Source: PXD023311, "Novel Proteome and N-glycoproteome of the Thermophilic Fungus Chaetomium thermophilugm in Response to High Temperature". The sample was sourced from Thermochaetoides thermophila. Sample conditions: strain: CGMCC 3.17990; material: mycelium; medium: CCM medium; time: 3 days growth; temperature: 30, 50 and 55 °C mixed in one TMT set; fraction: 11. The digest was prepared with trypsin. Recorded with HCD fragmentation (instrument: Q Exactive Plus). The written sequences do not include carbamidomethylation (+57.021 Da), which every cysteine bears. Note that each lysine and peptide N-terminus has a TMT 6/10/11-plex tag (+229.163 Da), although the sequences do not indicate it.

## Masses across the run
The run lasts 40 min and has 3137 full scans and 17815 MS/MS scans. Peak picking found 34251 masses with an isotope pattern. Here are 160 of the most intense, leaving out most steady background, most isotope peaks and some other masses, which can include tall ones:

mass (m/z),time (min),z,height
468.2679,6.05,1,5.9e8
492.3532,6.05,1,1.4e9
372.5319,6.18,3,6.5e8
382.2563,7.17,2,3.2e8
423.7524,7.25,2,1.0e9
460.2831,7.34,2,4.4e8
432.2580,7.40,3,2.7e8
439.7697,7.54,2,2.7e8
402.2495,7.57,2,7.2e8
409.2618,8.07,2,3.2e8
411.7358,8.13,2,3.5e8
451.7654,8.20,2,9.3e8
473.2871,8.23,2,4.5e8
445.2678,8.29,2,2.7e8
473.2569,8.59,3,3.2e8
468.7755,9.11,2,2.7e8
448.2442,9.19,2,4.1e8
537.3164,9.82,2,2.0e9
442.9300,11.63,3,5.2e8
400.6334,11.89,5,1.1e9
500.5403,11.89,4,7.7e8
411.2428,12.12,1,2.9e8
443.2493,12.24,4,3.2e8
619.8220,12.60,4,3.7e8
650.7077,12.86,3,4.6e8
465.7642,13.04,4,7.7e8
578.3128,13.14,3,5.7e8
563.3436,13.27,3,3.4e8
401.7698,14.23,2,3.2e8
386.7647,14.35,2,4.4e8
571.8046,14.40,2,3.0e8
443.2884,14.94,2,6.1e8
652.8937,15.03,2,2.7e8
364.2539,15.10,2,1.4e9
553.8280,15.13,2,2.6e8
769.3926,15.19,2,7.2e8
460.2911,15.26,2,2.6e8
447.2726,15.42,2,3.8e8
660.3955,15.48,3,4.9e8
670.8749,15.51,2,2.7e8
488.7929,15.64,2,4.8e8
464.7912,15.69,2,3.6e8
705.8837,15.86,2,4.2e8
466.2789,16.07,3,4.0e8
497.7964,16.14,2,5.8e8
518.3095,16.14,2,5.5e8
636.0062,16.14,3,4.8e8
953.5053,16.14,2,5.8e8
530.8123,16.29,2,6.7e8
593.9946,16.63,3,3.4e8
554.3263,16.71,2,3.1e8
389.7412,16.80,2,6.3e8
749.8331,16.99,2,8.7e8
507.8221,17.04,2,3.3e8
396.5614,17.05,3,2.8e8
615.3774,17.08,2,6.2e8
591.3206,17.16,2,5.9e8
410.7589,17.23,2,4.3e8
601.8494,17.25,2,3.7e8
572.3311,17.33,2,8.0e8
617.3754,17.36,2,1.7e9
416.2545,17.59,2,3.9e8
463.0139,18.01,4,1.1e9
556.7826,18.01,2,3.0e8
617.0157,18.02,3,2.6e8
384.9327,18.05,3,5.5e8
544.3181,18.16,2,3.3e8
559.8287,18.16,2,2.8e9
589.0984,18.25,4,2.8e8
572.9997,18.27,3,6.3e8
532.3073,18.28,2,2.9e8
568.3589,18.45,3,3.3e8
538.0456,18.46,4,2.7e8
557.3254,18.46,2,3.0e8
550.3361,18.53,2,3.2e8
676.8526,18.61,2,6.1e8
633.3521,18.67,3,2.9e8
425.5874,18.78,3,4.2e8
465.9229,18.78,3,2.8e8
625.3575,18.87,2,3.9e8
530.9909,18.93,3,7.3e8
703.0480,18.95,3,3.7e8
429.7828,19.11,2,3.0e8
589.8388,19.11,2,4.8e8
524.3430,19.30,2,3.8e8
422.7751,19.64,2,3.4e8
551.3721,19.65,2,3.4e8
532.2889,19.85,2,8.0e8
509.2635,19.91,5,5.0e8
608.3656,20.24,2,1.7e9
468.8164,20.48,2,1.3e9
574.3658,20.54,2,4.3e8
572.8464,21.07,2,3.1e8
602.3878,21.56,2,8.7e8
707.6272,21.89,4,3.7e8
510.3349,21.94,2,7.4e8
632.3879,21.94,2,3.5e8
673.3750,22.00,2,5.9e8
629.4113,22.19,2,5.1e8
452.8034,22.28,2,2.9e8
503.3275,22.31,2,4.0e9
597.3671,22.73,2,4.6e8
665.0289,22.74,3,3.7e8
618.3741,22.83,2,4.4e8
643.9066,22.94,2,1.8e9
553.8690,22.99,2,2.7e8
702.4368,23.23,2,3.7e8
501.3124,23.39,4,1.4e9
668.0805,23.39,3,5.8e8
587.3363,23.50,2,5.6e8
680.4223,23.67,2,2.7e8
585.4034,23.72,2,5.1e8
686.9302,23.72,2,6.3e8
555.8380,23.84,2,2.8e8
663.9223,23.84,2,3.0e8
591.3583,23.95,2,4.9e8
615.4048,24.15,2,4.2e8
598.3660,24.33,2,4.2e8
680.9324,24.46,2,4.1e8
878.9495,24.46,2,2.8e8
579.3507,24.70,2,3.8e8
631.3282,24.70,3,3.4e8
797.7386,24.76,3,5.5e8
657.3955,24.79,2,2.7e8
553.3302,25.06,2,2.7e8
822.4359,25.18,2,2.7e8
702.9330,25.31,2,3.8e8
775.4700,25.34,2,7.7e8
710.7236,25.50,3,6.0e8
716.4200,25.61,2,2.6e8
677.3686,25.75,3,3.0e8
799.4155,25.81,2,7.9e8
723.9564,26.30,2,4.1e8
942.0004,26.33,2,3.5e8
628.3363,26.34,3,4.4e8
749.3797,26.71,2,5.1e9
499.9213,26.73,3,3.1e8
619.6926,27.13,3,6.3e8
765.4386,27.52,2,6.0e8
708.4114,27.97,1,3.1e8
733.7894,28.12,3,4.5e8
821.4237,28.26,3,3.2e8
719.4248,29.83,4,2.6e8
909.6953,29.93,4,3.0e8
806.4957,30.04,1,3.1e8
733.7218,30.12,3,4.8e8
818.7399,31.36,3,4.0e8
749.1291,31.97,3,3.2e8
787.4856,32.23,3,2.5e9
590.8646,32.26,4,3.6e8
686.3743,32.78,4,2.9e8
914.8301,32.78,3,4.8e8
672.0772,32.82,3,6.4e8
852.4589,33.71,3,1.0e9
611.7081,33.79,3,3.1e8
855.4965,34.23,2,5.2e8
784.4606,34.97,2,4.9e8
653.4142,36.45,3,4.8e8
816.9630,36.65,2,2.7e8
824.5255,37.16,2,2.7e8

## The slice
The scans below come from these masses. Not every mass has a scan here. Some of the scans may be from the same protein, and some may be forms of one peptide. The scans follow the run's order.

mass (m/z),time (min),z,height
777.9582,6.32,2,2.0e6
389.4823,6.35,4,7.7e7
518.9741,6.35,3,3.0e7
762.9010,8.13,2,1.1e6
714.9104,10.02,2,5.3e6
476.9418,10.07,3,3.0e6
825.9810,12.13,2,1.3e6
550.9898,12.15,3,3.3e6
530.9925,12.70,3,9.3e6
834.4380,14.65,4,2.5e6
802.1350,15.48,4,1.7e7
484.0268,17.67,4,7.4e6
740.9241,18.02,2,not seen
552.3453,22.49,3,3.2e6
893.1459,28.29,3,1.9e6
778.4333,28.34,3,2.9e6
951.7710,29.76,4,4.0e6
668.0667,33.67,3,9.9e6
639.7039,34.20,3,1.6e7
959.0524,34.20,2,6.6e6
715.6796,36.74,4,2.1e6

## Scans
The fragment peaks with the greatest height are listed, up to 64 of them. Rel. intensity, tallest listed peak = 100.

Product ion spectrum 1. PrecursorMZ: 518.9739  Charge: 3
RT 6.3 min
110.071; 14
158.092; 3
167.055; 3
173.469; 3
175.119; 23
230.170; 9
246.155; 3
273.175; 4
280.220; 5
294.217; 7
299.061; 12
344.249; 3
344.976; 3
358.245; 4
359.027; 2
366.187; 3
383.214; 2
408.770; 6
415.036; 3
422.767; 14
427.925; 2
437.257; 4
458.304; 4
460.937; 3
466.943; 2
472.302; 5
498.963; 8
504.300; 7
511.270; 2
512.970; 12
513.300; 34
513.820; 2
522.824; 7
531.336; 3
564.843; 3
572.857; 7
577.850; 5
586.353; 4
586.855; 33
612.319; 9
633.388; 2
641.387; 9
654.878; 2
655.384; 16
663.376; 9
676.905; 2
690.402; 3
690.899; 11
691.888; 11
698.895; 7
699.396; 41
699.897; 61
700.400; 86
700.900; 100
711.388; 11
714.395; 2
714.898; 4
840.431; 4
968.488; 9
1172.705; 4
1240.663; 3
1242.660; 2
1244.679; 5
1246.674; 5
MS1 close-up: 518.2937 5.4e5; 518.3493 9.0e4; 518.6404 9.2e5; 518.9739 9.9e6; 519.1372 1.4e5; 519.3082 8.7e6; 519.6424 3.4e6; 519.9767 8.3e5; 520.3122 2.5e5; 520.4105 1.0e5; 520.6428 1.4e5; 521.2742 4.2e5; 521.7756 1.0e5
Leading candidate: KQEVTQHAR - 99%
Protein: 60S ribosomal protein L43-like protein (CTHT_0026110, G0S6B0, Chaetomium thermophilum)
Fragment annotation: Imm-H = 110.07; y1-NH3 = 158.09; y1 = 175.12; cleaved tag = 230.17; y2 = 246.16; b1++ = 294.22; b2++ = 358.25; y3-NH3 = 366.19; y3 = 383.21; b3++ = 422.77; b4++ = 472.30; y4 = 511.27; p-H2O+++ = 512.97; p-NH3+++ = 513.30; b5-H2O++ = 513.82; b5++ = 522.82; b6-H2O++ = 577.85; b6++ = 586.86; y5 = 612.32; b7++ = 655.38; b8++ = 690.90; y6 = 711.39; y7 = 840.43; y8 = 968.49; b6 = 1172.71

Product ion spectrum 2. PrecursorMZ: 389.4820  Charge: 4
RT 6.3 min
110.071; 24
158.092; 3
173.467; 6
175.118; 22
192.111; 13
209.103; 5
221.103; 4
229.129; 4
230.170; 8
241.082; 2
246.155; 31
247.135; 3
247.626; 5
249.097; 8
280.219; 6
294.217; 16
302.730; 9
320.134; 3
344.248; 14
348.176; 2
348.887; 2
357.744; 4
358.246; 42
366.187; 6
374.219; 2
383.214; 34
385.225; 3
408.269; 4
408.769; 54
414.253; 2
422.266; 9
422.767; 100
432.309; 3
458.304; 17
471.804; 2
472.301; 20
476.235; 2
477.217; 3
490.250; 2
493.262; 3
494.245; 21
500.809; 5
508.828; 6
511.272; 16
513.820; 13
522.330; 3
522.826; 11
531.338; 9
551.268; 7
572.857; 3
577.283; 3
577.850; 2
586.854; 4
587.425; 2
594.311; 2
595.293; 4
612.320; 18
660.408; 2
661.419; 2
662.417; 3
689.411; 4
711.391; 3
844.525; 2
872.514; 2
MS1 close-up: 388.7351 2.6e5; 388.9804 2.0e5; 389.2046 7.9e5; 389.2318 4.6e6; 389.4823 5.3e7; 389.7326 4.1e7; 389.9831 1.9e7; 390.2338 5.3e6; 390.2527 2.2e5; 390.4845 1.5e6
The same neutral mass as scan 1, in a different charge state and at about the same time. The peaks in common include scan 1's b5++, b6++, y1, y2, y3, y4, y5 and y6.
Leading candidate: KQEVTQHAR - 99%
Protein: 60S ribosomal protein L43-like protein (CTHT_0026110, G0S6B0, Chaetomium thermophilum)
Fragment annotation: Imm-H = 110.07; y1-NH3 = 158.09; y1 = 175.12; y3++ = 192.11; internal HA = 209.10; y2-NH3 = 229.13; cleaved tag = 230.17; y2 = 246.16; y4-NH3++ = 247.63; b1++ = 294.22; b2++ = 358.25; y3-NH3 = 366.19; y3 = 383.21; p-NH3++++ = 385.23; b3-NH3++ = 414.25; b3++ = 422.77; b4++ = 472.30; y8-NH3++ = 476.24; y4-H2O = 493.26; y4-NH3 = 494.25; y4 = 511.27; b5-H2O++ = 513.82; b5++ = 522.83; b6-H2O++ = 577.85; b6++ = 586.85; b1 = 587.43; y5-H2O = 594.31; y5-NH3 = 595.29; y5 = 612.32; y6 = 711.39; b3 = 844.53

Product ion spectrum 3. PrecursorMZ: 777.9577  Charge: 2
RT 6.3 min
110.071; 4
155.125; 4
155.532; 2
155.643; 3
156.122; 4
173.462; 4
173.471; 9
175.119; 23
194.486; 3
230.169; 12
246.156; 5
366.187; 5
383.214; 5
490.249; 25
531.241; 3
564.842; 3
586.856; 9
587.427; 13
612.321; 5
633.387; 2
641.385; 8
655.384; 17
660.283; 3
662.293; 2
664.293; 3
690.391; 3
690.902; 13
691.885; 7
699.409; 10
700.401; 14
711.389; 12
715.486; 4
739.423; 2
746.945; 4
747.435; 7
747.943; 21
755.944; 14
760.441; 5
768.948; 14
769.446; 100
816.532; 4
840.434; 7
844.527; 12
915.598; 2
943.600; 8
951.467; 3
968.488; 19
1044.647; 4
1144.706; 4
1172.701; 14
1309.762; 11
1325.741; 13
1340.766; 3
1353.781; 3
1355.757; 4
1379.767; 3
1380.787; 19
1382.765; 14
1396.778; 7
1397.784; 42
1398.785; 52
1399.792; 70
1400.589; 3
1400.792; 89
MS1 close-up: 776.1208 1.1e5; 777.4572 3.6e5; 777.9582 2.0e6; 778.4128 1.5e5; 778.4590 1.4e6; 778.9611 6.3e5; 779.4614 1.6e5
Same neutral mass as scan 1, at another charge and at about the same time. Shared peaks include scan 1's b8++, y1, y2, y3, y5, y6, y7 and y8.
Leading candidate: KQEVTQHAR - 99%
Protein: 60S ribosomal protein L43-like protein (CTHT_0026110, G0S6B0, Chaetomium thermophilum)
Fragment annotation: Imm-H = 110.07; y1 = 175.12; cleaved tag = 230.17; y2 = 246.16; y3-NH3 = 366.19; y3 = 383.21; b6++ = 586.86; b1 = 587.43; y5 = 612.32; b7++ = 655.38; b8++ = 690.90; y6 = 711.39; b2 = 715.49; p-H2O++ = 768.95; p-NH3++ = 769.45; a3 = 816.53; y7 = 840.43; b3 = 844.53; a4 = 915.60; b4 = 943.60; y8-NH3 = 951.47; y8 = 968.49; b5 = 1044.65; a6 = 1144.71; b6 = 1172.70; b7 = 1309.76; b8 = 1380.79

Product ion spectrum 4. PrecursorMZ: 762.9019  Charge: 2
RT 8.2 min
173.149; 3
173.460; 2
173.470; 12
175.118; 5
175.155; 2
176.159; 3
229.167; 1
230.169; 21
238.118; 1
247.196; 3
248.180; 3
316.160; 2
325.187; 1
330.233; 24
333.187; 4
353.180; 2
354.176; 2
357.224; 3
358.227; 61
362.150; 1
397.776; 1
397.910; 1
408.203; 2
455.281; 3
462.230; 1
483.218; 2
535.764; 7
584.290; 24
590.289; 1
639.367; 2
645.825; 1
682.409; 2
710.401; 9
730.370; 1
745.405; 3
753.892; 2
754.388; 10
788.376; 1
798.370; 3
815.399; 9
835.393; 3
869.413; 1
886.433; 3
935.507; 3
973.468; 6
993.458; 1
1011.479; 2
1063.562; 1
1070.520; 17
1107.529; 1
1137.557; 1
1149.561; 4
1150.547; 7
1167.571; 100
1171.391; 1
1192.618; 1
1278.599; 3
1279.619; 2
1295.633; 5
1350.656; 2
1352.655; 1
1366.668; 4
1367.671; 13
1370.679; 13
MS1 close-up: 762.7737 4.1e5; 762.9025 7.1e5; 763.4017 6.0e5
Leading candidate: QPPSAPQQESAR - 99%
Protein: THO complex subunit 2 (CTHT_0037990, G0S891, Chaetomium thermophilum)
Fragment annotation: y1 = 175.12; cleaved tag = 230.17; y3-NH3 = 316.16; a1 = 330.23; y3 = 333.19; internal PPSA = 353.18; internal PQQ = 354.18; b1 = 358.23; y7++ = 408.20; b2 = 455.28; y4 = 462.23; internal PQQE = 483.22; y10++ = 535.76; y11++ = 584.29; y5 = 590.29; b4 = 639.37; a5 = 682.41; b5 = 710.40; p-H2O++ = 753.89; p-NH3++ = 754.39; y7-NH3 = 798.37; y7 = 815.40; y8-NH3 = 869.41; y8 = 886.43; b7 = 935.51; y9 = 973.47; b8 = 1063.56; y10 = 1070.52; y11-H2O = 1149.56; y11-NH3 = 1150.55; y11 = 1167.57; b9 = 1192.62

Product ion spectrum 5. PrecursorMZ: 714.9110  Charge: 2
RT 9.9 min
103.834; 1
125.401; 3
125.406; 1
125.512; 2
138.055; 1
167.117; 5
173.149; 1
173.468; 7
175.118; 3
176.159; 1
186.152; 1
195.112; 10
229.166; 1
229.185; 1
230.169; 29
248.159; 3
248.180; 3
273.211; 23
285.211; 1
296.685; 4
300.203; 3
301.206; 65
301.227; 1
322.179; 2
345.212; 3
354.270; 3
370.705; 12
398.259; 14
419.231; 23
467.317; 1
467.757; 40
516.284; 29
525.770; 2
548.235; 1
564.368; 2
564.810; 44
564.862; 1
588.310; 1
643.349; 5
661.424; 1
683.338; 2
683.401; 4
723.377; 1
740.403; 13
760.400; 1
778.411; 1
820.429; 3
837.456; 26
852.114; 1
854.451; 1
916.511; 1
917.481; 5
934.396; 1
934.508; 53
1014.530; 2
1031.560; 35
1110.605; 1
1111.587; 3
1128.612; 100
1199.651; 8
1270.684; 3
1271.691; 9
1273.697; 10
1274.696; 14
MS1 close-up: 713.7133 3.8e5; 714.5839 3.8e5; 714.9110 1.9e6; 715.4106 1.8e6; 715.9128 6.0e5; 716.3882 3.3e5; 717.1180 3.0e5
Leading candidate: APPPPPPQAATR - 99%
Protein: Putative wiskott-aldrich syndrome protein (CTHT_0012580, G0S173, Chaetomium thermophilum)
Fragment annotation: internal PP-CO = 167.12; y1 = 175.12; internal PP = 195.11; cleaved tag = 230.17; a1 = 273.21; b1 = 301.21; y6++ = 322.18; y7++ = 370.71; b2 = 398.26; y8++ = 419.23; a3 = 467.32; y9++ = 467.76; y10++ = 516.28; y11++ = 564.81; internal PPPPQA = 588.31; y6 = 643.35; y7-NH3 = 723.38; y7 = 740.40; y8-NH3 = 820.43; y8 = 837.46; y9-NH3 = 917.48; y9 = 934.51; y10-NH3 = 1014.53; y10 = 1031.56; y11-H2O = 1110.61; y11-NH3 = 1111.59; y11 = 1128.61

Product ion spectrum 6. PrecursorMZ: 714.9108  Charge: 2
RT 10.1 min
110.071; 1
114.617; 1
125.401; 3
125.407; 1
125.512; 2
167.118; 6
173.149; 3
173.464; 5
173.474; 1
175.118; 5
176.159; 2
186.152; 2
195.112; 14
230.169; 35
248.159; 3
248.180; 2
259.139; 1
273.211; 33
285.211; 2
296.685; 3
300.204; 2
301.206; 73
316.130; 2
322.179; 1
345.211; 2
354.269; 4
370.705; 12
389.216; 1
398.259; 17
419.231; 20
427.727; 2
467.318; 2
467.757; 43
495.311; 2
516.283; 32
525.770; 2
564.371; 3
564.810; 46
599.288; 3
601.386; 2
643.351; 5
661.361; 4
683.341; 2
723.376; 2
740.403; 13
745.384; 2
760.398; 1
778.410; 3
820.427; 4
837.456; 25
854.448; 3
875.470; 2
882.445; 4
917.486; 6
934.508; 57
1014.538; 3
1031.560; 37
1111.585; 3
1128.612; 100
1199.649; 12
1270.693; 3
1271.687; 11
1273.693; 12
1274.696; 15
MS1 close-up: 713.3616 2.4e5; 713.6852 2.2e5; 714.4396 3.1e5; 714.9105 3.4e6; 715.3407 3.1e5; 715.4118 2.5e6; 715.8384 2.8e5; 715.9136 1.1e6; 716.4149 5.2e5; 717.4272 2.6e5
The same precursor as scan 5 and at about the same time. The peaks in common include scan 5's y8, y8++, y9, y9++, y10, y10++, y11 and y11++.
Leading candidate: APPPPPPQAATR - 99%
Protein: Putative wiskott-aldrich syndrome protein (CTHT_0012580, G0S173, Chaetomium thermophilum)
Fragment annotation: internal PP-CO = 167.12; y1 = 175.12; internal PP = 195.11; cleaved tag = 230.17; y2-NH3 = 259.14; a1 = 273.21; b1 = 301.21; y6++ = 322.18; y7++ = 370.71; internal PPPP = 389.22; b2 = 398.26; y8++ = 419.23; a3 = 467.32; y9++ = 467.76; b3 = 495.31; y10++ = 516.28; y11++ = 564.81; y6 = 643.35; y7-NH3 = 723.38; y7 = 740.40; y8-NH3 = 820.43; y8 = 837.46; y9-NH3 = 917.49; y9 = 934.51; y10-NH3 = 1014.54; y10 = 1031.56; y11-NH3 = 1111.59; y11 = 1128.61

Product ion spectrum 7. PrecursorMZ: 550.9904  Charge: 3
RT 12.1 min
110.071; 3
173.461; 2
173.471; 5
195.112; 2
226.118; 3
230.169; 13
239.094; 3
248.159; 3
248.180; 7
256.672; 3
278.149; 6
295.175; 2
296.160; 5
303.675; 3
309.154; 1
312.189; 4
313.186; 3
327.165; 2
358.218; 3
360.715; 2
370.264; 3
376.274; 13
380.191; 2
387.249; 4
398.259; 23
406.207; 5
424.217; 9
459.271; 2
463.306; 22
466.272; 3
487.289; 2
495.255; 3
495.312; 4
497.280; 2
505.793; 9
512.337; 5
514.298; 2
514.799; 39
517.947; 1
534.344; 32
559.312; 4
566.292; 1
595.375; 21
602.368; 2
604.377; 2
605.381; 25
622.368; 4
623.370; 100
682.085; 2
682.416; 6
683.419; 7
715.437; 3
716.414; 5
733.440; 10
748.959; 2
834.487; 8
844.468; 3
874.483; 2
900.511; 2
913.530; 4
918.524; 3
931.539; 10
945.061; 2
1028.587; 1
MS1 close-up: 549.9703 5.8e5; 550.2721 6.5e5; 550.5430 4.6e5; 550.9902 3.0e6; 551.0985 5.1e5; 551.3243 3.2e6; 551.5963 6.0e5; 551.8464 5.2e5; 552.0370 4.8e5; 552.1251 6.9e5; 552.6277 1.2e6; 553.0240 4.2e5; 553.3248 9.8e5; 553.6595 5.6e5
Leading candidate: PAPQPPTQAASK - 99%
Protein: GTPase-activating protein for-like protein (CTHT_0033600, G0S5U0, Chaetomium thermophilum)
Fragment annotation: internal PP = 195.11; internal PQ = 226.12; cleaved tag = 230.17; internal PPT-H2O = 278.15; internal PPT = 296.16; internal PTQ-H2O = 309.15; internal PTQ = 327.17; y5-H2O++ = 358.22; a2 = 370.26; y1 = 376.27; b2 = 398.26; internal QPPT = 424.22; y2 = 463.31; y7++ = 466.27; internal PPTQA = 495.26; b3 = 495.31; y8-H2O++ = 505.79; y8++ = 514.80; y3 = 534.34; internal PPTQAA = 566.29; a4 = 595.38; y4 = 605.38; b4 = 623.37; y5-NH3 = 716.41; y5 = 733.44; y6 = 834.49; b7-H2O = 900.51; y7-H2O = 913.53; b7 = 918.52; y7 = 931.54; y8 = 1028.59

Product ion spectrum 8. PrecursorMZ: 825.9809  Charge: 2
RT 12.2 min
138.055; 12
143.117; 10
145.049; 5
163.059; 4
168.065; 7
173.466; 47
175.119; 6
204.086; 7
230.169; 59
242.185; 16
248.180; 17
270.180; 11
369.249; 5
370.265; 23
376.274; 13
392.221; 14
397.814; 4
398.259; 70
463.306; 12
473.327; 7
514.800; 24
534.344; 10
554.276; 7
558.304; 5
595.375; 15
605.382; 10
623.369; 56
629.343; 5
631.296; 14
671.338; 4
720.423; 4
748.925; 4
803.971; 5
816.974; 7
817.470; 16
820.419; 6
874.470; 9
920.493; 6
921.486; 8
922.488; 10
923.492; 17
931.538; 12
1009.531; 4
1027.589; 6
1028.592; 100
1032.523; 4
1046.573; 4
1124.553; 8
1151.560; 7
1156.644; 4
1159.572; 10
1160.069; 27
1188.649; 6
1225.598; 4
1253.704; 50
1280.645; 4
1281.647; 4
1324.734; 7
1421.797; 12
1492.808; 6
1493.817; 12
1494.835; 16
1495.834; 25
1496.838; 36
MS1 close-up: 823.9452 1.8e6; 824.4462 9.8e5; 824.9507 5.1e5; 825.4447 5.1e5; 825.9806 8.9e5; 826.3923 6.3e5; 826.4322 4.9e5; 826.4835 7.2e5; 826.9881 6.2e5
Same neutral mass as scan 7, in a different charge state and at about the same time. Shared peaks include that scan's b4, y1, y2, y3, y4, y7, y8 and y8++.
Leading candidate: PAPQPPTQAASK - 99%
Protein: GTPase-activating protein for-like protein (CTHT_0033600, G0S5U0, Chaetomium thermophilum)
Fragment annotation: cleaved tag = 230.17; a2 = 370.27; y1 = 376.27; b2 = 398.26; y2 = 463.31; y8++ = 514.80; y3 = 534.34; a4 = 595.38; y4 = 605.38; b4 = 623.37; b5 = 720.42; p-H2O++ = 816.97; b6 = 817.47; y7 = 931.54; y8 = 1028.59; b8 = 1046.57; y9 = 1156.64; b10 = 1188.65; y10 = 1253.70; y11 = 1324.73

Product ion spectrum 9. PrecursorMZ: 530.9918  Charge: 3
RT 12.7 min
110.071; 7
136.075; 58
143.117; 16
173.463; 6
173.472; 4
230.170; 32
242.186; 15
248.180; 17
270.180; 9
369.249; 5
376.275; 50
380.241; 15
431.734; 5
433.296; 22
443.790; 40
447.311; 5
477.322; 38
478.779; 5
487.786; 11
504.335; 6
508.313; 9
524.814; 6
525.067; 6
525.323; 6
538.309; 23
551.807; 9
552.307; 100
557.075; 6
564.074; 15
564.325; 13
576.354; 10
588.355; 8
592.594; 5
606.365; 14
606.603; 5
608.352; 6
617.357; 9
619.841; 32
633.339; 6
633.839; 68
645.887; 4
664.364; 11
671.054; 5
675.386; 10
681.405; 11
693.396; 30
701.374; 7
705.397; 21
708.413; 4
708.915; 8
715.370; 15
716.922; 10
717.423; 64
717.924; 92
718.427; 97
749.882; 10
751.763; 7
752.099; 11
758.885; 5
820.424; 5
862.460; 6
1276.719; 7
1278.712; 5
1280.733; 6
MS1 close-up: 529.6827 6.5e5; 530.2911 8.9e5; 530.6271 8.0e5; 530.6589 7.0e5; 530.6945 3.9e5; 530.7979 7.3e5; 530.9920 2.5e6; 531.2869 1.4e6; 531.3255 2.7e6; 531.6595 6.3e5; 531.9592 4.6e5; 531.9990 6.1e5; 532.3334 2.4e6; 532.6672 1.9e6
Leading candidate: AKLDEAEK - 90%
Protein: Uncharacterized protein (CTHT_0043130, G0SAQ6, Chaetomium thermophilum)
Fragment annotation: cleaved tag = 230.17; y1 = 376.28; b4++ = 443.79; b5++ = 508.31; p-NH3+++ = 525.32; y3 = 576.35; b7++ = 608.35; y7++ = 645.89; y4 = 705.40; y5 = 820.42

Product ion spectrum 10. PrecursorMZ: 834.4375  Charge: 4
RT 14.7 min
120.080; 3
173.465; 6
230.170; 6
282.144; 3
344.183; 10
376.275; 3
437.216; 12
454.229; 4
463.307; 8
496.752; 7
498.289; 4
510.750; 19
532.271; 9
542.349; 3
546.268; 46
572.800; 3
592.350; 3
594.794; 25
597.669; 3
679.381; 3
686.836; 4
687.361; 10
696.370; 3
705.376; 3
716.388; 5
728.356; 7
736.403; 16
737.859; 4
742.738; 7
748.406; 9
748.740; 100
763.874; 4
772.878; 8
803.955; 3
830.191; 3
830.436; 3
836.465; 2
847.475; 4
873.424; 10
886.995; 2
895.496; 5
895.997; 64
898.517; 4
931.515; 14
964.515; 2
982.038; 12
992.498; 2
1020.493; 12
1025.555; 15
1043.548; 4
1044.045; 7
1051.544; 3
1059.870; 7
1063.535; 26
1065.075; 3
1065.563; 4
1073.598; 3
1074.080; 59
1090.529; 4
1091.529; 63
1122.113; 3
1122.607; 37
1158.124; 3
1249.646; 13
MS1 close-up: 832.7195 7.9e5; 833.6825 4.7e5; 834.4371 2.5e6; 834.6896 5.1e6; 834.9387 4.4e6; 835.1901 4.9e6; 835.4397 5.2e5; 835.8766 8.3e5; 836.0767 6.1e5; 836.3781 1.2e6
Leading candidate: RGEDGEFAPPSTAPSKPTSEVGSESK - 99%
Protein: R3H domain-containing protein (CTHT_0052000, G0SDJ4, Chaetomium thermophilum)
Fragment annotation: Imm-F = 120.08; cleaved tag = 230.17; internal PPS = 282.14; b4++ = 344.18; y1 = 376.28; b6++ = 437.22; internal PPSTA = 454.23; y2 = 463.31; b7++ = 510.75; internal PSK = 542.35; b8++ = 546.27; y3 = 592.35; b9++ = 594.79; y13+++ = 597.67; y4 = 679.38; b11++ = 686.84; b4 = 687.36; y17+++ = 716.39; b12-H2O++ = 728.36; y5 = 736.40; y18+++ = 748.74; b13-H2O++ = 763.87; b13++ = 772.88; y11++ = 803.96; y12++ = 847.48; b6 = 873.42; y13-H2O++ = 887.00; y13++ = 896.00; y14++ = 931.52; y7 = 964.52; y15++ = 982.04; a7 = 992.50; b7 = 1020.49; y16++ = 1025.56; b16++ = 1043.55; b16++ isotope = 1044.05; y8 = 1051.54; a8 = 1063.54; y17-H2O++ = 1065.08; y17-NH3++ = 1065.56; y17++ = 1074.08; b8 = 1091.53; y18++ = 1122.61; y19++ = 1158.12; y10 = 1249.65

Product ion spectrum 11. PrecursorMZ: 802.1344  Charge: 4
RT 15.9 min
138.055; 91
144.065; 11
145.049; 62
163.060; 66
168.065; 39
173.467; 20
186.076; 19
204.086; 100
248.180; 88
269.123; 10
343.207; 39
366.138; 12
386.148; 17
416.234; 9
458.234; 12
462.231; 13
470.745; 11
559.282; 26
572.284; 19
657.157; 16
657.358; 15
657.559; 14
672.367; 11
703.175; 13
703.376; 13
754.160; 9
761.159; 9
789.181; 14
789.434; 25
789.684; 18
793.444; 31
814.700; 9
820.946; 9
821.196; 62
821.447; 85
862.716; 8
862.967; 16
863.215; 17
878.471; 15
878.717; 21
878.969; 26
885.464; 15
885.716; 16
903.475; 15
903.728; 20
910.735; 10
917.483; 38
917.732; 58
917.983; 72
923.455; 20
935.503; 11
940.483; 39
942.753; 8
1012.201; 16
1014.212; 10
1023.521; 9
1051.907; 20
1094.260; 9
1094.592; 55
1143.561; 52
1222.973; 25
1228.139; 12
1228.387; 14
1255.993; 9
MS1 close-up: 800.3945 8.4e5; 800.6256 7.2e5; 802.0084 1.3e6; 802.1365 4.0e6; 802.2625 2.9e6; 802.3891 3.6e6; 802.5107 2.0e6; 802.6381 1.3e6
Leading candidate: no confident match

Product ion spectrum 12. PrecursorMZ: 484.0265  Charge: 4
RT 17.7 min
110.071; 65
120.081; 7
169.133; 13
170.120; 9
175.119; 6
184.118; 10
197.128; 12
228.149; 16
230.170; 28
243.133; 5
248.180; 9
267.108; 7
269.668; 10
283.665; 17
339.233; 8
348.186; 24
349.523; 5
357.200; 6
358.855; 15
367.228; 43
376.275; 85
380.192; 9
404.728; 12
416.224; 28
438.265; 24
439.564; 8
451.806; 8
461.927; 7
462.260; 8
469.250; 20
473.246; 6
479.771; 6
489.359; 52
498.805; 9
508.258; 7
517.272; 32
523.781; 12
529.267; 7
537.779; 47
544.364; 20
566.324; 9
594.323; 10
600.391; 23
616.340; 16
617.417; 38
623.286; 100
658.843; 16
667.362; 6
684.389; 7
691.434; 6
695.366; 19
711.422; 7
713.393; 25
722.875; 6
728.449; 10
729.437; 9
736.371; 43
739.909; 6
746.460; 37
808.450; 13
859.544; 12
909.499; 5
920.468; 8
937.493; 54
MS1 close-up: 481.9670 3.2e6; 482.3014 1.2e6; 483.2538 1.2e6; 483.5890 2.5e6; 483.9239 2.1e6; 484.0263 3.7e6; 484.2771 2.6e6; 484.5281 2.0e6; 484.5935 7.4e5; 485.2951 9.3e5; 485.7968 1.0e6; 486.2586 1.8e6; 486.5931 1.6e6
Leading candidate: HAQELEHLEQLK - 99%
Protein: Uncharacterized protein (CTHT_0043130, G0SAQ6, Chaetomium thermophilum)
Fragment annotation: Imm-H = 110.07; b1++ = 184.12; cleaved tag = 230.17; internal EL = 243.13; internal EH = 267.11; b3++ = 283.67; a1 = 339.23; b4++ = 348.19; b7+++ = 358.86; b1 = 367.23; y1 = 376.28; internal LEH = 380.19; b5++ = 404.73; b2 = 438.27; b9+++ = 439.56; b6++ = 469.25; p-NH3++++ = 479.77; y2 = 489.36; y6++ = 498.81; b7-NH3++ = 529.27; b7++ = 537.78; b3 = 566.32; b8++ = 594.32; y3-NH3 = 600.39; y3 = 617.42; b9++ = 658.84; y9++ = 684.39; b4 = 695.37; b10++ = 722.88; y4-H2O = 728.45; y4-NH3 = 729.44; y10-NH3++ = 739.91; y4 = 746.46; b5 = 808.45; y5 = 859.54; a6 = 909.50; b6-NH3 = 920.47; b6 = 937.49

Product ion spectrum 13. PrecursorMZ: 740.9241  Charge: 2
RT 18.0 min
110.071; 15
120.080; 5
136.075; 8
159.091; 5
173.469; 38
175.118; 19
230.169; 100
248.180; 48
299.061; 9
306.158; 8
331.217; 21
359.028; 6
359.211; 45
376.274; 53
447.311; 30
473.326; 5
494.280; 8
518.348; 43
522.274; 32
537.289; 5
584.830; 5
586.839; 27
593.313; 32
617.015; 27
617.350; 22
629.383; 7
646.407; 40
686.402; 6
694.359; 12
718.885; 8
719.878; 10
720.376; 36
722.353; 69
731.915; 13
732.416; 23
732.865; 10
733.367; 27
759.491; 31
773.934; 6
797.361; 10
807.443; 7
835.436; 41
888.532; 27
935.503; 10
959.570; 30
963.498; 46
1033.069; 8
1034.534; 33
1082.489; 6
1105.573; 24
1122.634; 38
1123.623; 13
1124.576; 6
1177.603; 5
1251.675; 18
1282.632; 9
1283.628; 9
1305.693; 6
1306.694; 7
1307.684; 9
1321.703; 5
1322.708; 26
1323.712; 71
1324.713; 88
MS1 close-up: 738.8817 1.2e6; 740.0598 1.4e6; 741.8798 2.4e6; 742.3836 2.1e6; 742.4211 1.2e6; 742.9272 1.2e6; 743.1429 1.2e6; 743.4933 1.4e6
Leading candidate: EYAELQAAK - 99%
Protein: Uncharacterized protein (CTHT_0031770, G0S4V1, Chaetomium thermophilum)
Fragment annotation: Imm-Y = 136.08; cleaved tag = 230.17; a1 = 331.22; b1 = 359.21; y1 = 376.27; y2 = 447.31; a2 = 494.28; y3 = 518.35; b2 = 522.27; b3 = 593.31; y4-NH3 = 629.38; y4 = 646.41; a4 = 694.36; b4 = 722.35; p-H2O++ = 731.92; p-H2O++ isotope = 732.42; y5 = 759.49; a5 = 807.44; b5 = 835.44; y6 = 888.53; a6 = 935.50; y7 = 959.57; b6 = 963.50; b7 = 1034.53; b8 = 1105.57; y8 = 1122.63

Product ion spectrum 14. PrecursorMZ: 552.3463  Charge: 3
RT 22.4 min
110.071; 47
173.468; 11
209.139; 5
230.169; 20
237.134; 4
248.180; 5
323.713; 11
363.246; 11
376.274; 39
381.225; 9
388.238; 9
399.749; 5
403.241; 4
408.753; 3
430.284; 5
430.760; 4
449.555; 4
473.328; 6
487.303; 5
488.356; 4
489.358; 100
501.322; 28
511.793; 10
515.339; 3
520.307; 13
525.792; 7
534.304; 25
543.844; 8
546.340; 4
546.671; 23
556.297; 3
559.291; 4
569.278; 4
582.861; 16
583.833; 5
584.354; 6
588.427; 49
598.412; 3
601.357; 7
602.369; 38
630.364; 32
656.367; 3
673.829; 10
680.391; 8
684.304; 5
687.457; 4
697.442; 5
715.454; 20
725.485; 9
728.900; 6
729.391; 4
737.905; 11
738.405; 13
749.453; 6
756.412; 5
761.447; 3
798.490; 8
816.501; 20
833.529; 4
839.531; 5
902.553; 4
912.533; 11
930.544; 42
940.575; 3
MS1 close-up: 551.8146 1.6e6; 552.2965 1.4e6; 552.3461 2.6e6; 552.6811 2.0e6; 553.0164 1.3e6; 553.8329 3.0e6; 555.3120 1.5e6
Leading candidate: SLATITNHVLK - 99%
Protein: E3 ubiquitin-protein ligase CHIP (CTHT_0036200, G0S7A9, Chaetomium thermophilum)
Fragment annotation: Imm-H = 110.07; internal HV-CO = 209.14; cleaved tag = 230.17; internal HV = 237.13; y4++ = 363.25; y1 = 376.27; b2 = 430.28; a3 = 473.33; y2 = 489.36; b3 = 501.32; b8-NH3++ = 525.79; b8++ = 534.30; p-H2O+++ = 546.34; p-NH3+++ = 546.67; b9++ = 583.83; b4-H2O = 584.35; y3 = 588.43; b4 = 602.37; a5 = 687.46; b5-H2O = 697.44; b5 = 715.45; y4 = 725.49; b6-H2O = 798.49; b6 = 816.50; y5 = 839.53; a7 = 902.55; b7-H2O = 912.53; b7 = 930.54; y6 = 940.58

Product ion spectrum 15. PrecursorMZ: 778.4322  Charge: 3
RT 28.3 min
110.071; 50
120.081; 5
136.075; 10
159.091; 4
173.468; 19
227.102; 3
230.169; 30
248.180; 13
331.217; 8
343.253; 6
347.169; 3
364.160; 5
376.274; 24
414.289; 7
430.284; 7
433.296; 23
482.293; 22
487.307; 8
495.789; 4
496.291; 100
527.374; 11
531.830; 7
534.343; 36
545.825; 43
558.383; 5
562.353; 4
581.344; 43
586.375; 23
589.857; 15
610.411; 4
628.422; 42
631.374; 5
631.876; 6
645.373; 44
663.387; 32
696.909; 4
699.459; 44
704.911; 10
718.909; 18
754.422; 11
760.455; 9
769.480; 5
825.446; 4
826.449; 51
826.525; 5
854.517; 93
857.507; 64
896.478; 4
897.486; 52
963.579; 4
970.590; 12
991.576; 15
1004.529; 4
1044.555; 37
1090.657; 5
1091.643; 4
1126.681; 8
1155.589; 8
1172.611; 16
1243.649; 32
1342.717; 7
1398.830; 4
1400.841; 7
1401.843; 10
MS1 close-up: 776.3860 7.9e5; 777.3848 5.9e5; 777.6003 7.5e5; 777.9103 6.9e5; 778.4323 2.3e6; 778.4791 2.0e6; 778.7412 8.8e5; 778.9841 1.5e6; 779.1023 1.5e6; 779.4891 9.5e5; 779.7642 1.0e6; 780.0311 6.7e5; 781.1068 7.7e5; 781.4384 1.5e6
Leading candidate: LALTPEHVAQFAYETGK - 99%
Protein: Oxidoreductase-like protein (CTHT_0019130, G0S300, Chaetomium thermophilum)
Fragment annotation: Imm-H = 110.07; Imm-F = 120.08; Imm-Y = 136.08; internal PE = 227.10; cleaved tag = 230.17; b1 = 343.25; internal AQF = 347.17; internal PEH = 364.16; y1 = 376.27; b2 = 414.29; y2 = 433.30; b7++ = 496.29; b3 = 527.37; y3 = 534.34; b8++ = 545.83; b9++ = 581.34; b4-H2O = 610.41; b4 = 628.42; b10++ = 645.37; y4 = 663.39; b11++ = 718.91; b12++ = 754.42; y5 = 826.45; a6 = 826.53; b6 = 854.52; y6 = 897.49; a7 = 963.58; b7 = 991.58; y7 = 1044.56; y8-NH3 = 1155.59; y8 = 1172.61; y9 = 1243.65; y10 = 1342.72

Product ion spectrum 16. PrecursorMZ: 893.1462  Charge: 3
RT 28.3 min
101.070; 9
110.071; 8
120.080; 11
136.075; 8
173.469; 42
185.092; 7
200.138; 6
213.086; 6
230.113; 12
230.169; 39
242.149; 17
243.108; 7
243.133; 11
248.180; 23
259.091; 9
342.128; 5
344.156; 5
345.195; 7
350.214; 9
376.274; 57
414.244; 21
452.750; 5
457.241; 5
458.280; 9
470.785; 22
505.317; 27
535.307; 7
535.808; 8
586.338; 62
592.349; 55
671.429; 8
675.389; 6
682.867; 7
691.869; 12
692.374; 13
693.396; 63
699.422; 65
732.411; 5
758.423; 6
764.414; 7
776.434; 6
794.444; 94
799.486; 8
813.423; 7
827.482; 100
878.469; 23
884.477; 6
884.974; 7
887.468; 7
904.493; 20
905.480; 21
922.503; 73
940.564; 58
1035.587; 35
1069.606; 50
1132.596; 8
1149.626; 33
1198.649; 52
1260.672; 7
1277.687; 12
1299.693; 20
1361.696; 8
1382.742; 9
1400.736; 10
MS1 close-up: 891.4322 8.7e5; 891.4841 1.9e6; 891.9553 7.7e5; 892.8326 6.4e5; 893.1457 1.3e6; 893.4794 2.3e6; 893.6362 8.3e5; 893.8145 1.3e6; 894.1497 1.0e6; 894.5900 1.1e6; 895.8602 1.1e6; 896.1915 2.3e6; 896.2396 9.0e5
Leading candidate: DLQIQLEETTQNLQTTSEK - 99%
Protein: Uncharacterized protein (CTHT_0031770, G0S4V1, Chaetomium thermophilum)
Fragment annotation: Imm-Q = 101.07; internal TQ = 230.11; cleaved tag = 230.17; internal LQ = 242.15; internal QN = 243.11; internal LE = 243.13; internal EE = 259.09; internal TQN = 344.16; b1 = 345.20; y1 = 376.27; y6-H2O++ = 452.75; internal TQNL = 457.24; b2 = 458.28; y2 = 505.32; b3 = 586.34; y3 = 592.35; a4 = 671.43; y4-H2O = 675.39; y4 = 693.40; b4 = 699.42; y5-H2O = 776.43; y5 = 794.44; a5 = 799.49; b5 = 827.48; p-NH3+++ = 887.47; y6-H2O = 904.49; y6-NH3 = 905.48; y6 = 922.50; b6 = 940.56; y7 = 1035.59; b7 = 1069.61; y8-NH3 = 1132.60; y8 = 1149.63; b8 = 1198.65; y9-NH3 = 1260.67; y9 = 1277.69; b9 = 1299.69; y10-NH3 = 1361.70; b10-H2O = 1382.74; b10 = 1400.74

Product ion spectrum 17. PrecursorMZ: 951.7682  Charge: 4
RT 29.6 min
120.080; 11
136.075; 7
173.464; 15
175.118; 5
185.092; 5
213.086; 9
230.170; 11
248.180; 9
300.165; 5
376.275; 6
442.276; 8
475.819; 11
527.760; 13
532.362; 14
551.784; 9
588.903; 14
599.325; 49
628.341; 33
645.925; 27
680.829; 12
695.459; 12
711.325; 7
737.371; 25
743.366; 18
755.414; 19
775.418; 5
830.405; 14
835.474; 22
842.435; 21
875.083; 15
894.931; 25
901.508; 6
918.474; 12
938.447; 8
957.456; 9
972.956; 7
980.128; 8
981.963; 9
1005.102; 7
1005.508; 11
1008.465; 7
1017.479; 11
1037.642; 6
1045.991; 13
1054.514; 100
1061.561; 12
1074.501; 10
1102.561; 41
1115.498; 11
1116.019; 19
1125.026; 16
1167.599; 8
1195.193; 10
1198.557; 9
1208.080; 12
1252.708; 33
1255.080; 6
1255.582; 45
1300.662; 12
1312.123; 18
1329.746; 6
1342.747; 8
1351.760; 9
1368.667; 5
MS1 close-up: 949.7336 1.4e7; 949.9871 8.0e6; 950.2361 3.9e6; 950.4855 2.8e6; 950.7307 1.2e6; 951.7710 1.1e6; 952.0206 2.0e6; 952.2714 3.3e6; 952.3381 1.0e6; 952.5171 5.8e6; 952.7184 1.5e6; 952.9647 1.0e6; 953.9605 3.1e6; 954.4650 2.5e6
Leading candidate: RPLILQLINVPKDDAEDDPTPSYGVPGQAAR - 98%
Protein: dynamin GTPase (CTHT_0059440, G0SER5, Chaetomium thermophilum)
Fragment annotation: Imm-Y = 136.08; y1 = 175.12; cleaved tag = 230.17; y6++ = 300.17; b6++ = 475.82; b7++ = 532.36; y11++ = 551.78; b8++ = 588.90; y6 = 599.33; b9++ = 645.93; b10++ = 695.46; y8 = 755.41; b18+++ = 835.47; b20+++ = 901.51; y9 = 918.47; b13++ = 980.13; y10 = 1005.51; b14++ = 1037.64; y11 = 1102.56; b17++ = 1195.19; y21++ = 1208.08; b18++ = 1252.71; y13 = 1300.66; b20-H2O++ = 1342.75; b20++ = 1351.76

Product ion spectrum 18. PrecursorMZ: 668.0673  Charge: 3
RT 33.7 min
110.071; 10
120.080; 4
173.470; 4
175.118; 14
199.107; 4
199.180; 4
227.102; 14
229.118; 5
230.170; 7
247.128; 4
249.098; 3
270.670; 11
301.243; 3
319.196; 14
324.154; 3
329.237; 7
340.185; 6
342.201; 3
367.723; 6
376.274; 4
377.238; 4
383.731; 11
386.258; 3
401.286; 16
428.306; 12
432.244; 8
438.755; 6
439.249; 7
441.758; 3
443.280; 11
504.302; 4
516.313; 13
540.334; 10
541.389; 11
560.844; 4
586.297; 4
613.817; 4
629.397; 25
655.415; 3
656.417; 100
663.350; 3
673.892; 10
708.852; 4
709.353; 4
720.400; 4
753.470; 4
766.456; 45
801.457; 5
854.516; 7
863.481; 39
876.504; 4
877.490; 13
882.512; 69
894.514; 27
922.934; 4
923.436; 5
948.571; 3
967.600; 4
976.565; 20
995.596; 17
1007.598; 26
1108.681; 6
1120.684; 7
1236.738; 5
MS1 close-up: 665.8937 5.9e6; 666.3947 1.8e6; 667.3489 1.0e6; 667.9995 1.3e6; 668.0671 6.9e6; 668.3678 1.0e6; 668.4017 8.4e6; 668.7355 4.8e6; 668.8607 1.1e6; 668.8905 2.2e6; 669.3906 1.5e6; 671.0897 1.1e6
Leading candidate: VVLDPEILQHLDLIR - 99%
Protein: THO complex subunit 2 (CTHT_0037990, G0S891, Chaetomium thermophilum)
Fragment annotation: Imm-H = 110.07; y1 = 175.12; internal PE-CO = 199.11; internal PE = 227.10; internal LD = 229.12; cleaved tag = 230.17; a1 = 301.24; b1 = 329.24; internal PEI = 340.19; internal LDL = 342.20; y6++ = 383.73; y3 = 401.29; b2 = 428.31; y7-H2O++ = 438.76; y7-NH3++ = 439.25; y8++ = 504.30; y4 = 516.31; b3 = 541.39; y9++ = 560.84; y5 = 629.40; b4 = 656.42; y11++ = 673.89; b5 = 753.47; y6 = 766.46; b12++ = 801.46; a6 = 854.52; y7-H2O = 876.50; y7-NH3 = 877.49; b6 = 882.51; y7 = 894.51; a7 = 967.60; b7 = 995.60; y8 = 1007.60; b8 = 1108.68; y9 = 1120.68; b9 = 1236.74

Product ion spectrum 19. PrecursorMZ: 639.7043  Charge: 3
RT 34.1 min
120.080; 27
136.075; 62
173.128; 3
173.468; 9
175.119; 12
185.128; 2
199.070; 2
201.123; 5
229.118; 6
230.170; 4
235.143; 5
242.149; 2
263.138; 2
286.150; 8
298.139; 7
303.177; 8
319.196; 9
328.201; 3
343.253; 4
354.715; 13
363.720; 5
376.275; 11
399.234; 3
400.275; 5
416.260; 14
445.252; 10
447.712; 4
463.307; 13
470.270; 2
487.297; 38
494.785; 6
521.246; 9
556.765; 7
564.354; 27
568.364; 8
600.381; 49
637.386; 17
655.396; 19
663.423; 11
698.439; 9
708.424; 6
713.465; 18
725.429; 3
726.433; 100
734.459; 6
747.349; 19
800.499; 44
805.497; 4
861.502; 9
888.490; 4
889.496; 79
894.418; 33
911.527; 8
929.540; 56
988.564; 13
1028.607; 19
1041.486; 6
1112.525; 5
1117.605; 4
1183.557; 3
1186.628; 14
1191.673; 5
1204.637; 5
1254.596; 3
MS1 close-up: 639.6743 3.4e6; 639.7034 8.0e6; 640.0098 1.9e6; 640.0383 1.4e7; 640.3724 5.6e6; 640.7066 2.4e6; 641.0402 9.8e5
Leading candidate: LGPASAYVESLIAIQR - 99%
Protein: dynamin GTPase (CTHT_0059440, G0SER5, Chaetomium thermophilum)
Fragment annotation: Imm-Y = 136.08; internal SL-CO = 173.13; y1 = 175.12; internal IA = 185.13; internal SL = 201.12; internal VE = 229.12; cleaved tag = 230.17; internal YV-CO = 235.14; internal IQ = 242.15; internal YV = 263.14; y2-NH3 = 286.15; y2 = 303.18; b1 = 343.25; y3-NH3 = 399.23; b2 = 400.28; y3 = 416.26; y4-NH3 = 470.27; y4 = 487.30; b4 = 568.36; y5 = 600.38; b5-H2O = 637.39; b5 = 655.40; a6 = 698.44; b6-H2O = 708.42; y6 = 713.47; b6 = 726.43; y7 = 800.50; a7 = 861.50; b7 = 889.50; y8-H2O = 911.53; y8 = 929.54; b8 = 988.56; y9 = 1028.61; b9 = 1117.61; b10-H2O = 1186.63; y10 = 1191.67; b10 = 1204.64
Probably mixed in: SDWEFFAAAVTSK (3+, m/z 639.67): y1 = 376.28; y2 = 463.31; y3 = 564.35; y4 = 663.42; y5 = 734.46; b4 = 747.35; y6 = 805.50; b5 = 894.42; b6 = 1041.49; b7 = 1112.53; b8 = 1183.56; b9 = 1254.60

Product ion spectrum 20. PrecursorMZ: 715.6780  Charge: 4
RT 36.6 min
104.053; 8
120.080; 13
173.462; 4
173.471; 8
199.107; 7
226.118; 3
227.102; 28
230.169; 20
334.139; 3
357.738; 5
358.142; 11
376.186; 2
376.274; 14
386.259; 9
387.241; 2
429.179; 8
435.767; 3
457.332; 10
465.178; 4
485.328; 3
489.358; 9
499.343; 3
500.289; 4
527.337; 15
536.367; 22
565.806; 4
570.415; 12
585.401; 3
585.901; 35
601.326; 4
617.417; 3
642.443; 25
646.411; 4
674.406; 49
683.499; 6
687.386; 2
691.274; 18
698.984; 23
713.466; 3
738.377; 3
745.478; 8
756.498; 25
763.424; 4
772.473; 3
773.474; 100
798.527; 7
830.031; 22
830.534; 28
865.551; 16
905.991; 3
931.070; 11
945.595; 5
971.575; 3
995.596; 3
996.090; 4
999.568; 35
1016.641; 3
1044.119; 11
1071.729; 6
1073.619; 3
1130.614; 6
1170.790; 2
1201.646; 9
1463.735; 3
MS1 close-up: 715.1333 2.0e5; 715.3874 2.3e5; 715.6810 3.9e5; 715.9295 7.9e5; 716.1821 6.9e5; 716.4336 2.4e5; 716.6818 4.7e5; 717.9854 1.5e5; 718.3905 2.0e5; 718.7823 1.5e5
Leading candidate: PSLFVPEMAFDLLVKPQIK - 99%
Protein: dynamin GTPase (CTHT_0059440, G0SER5, Chaetomium thermophilum)
Fragment annotation: Imm-M = 104.05; Imm-F = 120.08; internal PE-CO = 199.11; internal PQ = 226.12; internal PE = 227.10; cleaved tag = 230.17; internal AFD = 334.14; y4++ = 357.74; internal PEM = 358.14; internal FDL = 376.19; y1 = 376.27; a2 = 386.26; internal PEMA = 429.18; internal VK = 457.33; internal MAFD = 465.18; y2 = 489.36; a3 = 499.34; b3 = 527.34; y5++ = 536.37; internal LVK = 570.42; y6++ = 585.90; y3 = 617.42; y7++ = 642.44; a4 = 646.41; b4 = 674.41; internal LLVK = 683.50; internal PEMAFD = 691.27; y8++ = 698.98; a5 = 745.48; y9++ = 756.50; b5 = 773.47; y10++ = 830.03; y10++ isotope = 830.53; y11++ = 865.55; y12++ = 931.07; a7 = 971.58; y13++ = 995.60; y13++ isotope = 996.09; b7 = 999.57; y14++ = 1044.12; y5 = 1071.73; b15++ = 1073.62; b8 = 1130.61; y6 = 1170.79; b9 = 1201.65; b11 = 1463.74

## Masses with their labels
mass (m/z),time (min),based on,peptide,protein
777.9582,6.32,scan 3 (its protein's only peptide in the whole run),KQEVTQHAR,60S ribosomal protein L43-like protein (G0S6B0) (rests on one peptide)
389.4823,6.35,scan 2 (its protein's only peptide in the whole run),KQEVTQHAR,60S ribosomal protein L43-like protein (G0S6B0) (rests on one peptide)
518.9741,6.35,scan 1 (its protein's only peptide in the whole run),KQEVTQHAR,60S ribosomal protein L43-like protein (G0S6B0) (rests on one peptide)
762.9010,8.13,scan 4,QPPSAPQQESAR,THO complex subunit 2 (G0S891)
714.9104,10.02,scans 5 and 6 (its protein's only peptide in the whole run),APPPPPPQAATR,Putative wiskott-aldrich syndrome protein (G0S173) (rests on one peptide)
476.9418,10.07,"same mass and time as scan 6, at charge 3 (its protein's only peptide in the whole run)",APPPPPPQAATR,Putative wiskott-aldrich syndrome protein (G0S173) (rests on one peptide)
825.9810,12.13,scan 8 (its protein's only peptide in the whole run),PAPQPPTQAASK,GTPase-activating protein for-like protein (G0S5U0) (rests on one peptide)
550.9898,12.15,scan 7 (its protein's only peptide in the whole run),PAPQPPTQAASK,GTPase-activating protein for-like protein (G0S5U0) (rests on one peptide)
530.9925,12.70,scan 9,AKLDEAEK,Uncharacterized protein (G0SAQ6)
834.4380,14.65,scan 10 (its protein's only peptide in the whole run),RGEDGEFAPPSTAPSKPTSEVGSESK,R3H domain-containing protein (G0SDJ4) (rests on one peptide)
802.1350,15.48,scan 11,not assigned,-
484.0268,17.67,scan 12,HAQELEHLEQLK,Uncharacterized protein (G0SAQ6)
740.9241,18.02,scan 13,EYAELQAAK,Uncharacterized protein (G0S4V1)
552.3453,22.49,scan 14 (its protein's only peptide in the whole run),SLATITNHVLK,E3 ubiquitin-protein ligase CHIP (G0S7A9) (rests on one peptide)
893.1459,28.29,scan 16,DLQIQLEETTQNLQTTSEK,Uncharacterized protein (G0S4V1)
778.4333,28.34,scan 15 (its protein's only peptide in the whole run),LALTPEHVAQFAYETGK,Oxidoreductase-like protein (G0S300) (rests on one peptide)
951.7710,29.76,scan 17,RPLILQLINVPKDDAEDDPTPSYGVPGQAAR,dynamin GTPase (G0SER5)
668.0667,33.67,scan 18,VVLDPEILQHLDLIR,THO complex subunit 2 (G0S891)
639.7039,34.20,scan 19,LGPASAYVESLIAIQR,dynamin GTPase (G0SER5)
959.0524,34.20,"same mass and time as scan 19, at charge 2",LGPASAYVESLIAIQR,dynamin GTPase (G0SER5)
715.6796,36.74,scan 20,PSLFVPEMAFDLLVKPQIK,dynamin GTPase (G0SER5)

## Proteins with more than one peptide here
- Scans 4 and 18: 2 peptides of THO complex subunit 2 (CTHT_0037990, G0S891, Chaetomium thermophilum). These scans cover residues 257-271 and 1934-1945 of its 2651 residues.
- Scans 9 and 12: 2 peptides of Uncharacterized protein (CTHT_0043130, G0SAQ6, Chaetomium thermophilum). These scans cover residues 584-591 and 865-876 of its 1294 residues.
- Scans 13 and 16: 2 peptides of Uncharacterized protein (CTHT_0031770, G0S4V1, Chaetomium thermophilum). These scans cover residues 130-138 and 354-372 of its 743 residues.
- Scans 17, 19 and 20: 3 peptides of dynamin GTPase (CTHT_0059440, G0SER5, Chaetomium thermophilum). These scans cover residues 66-96, 405-423 and 474-489 of its 788 residues.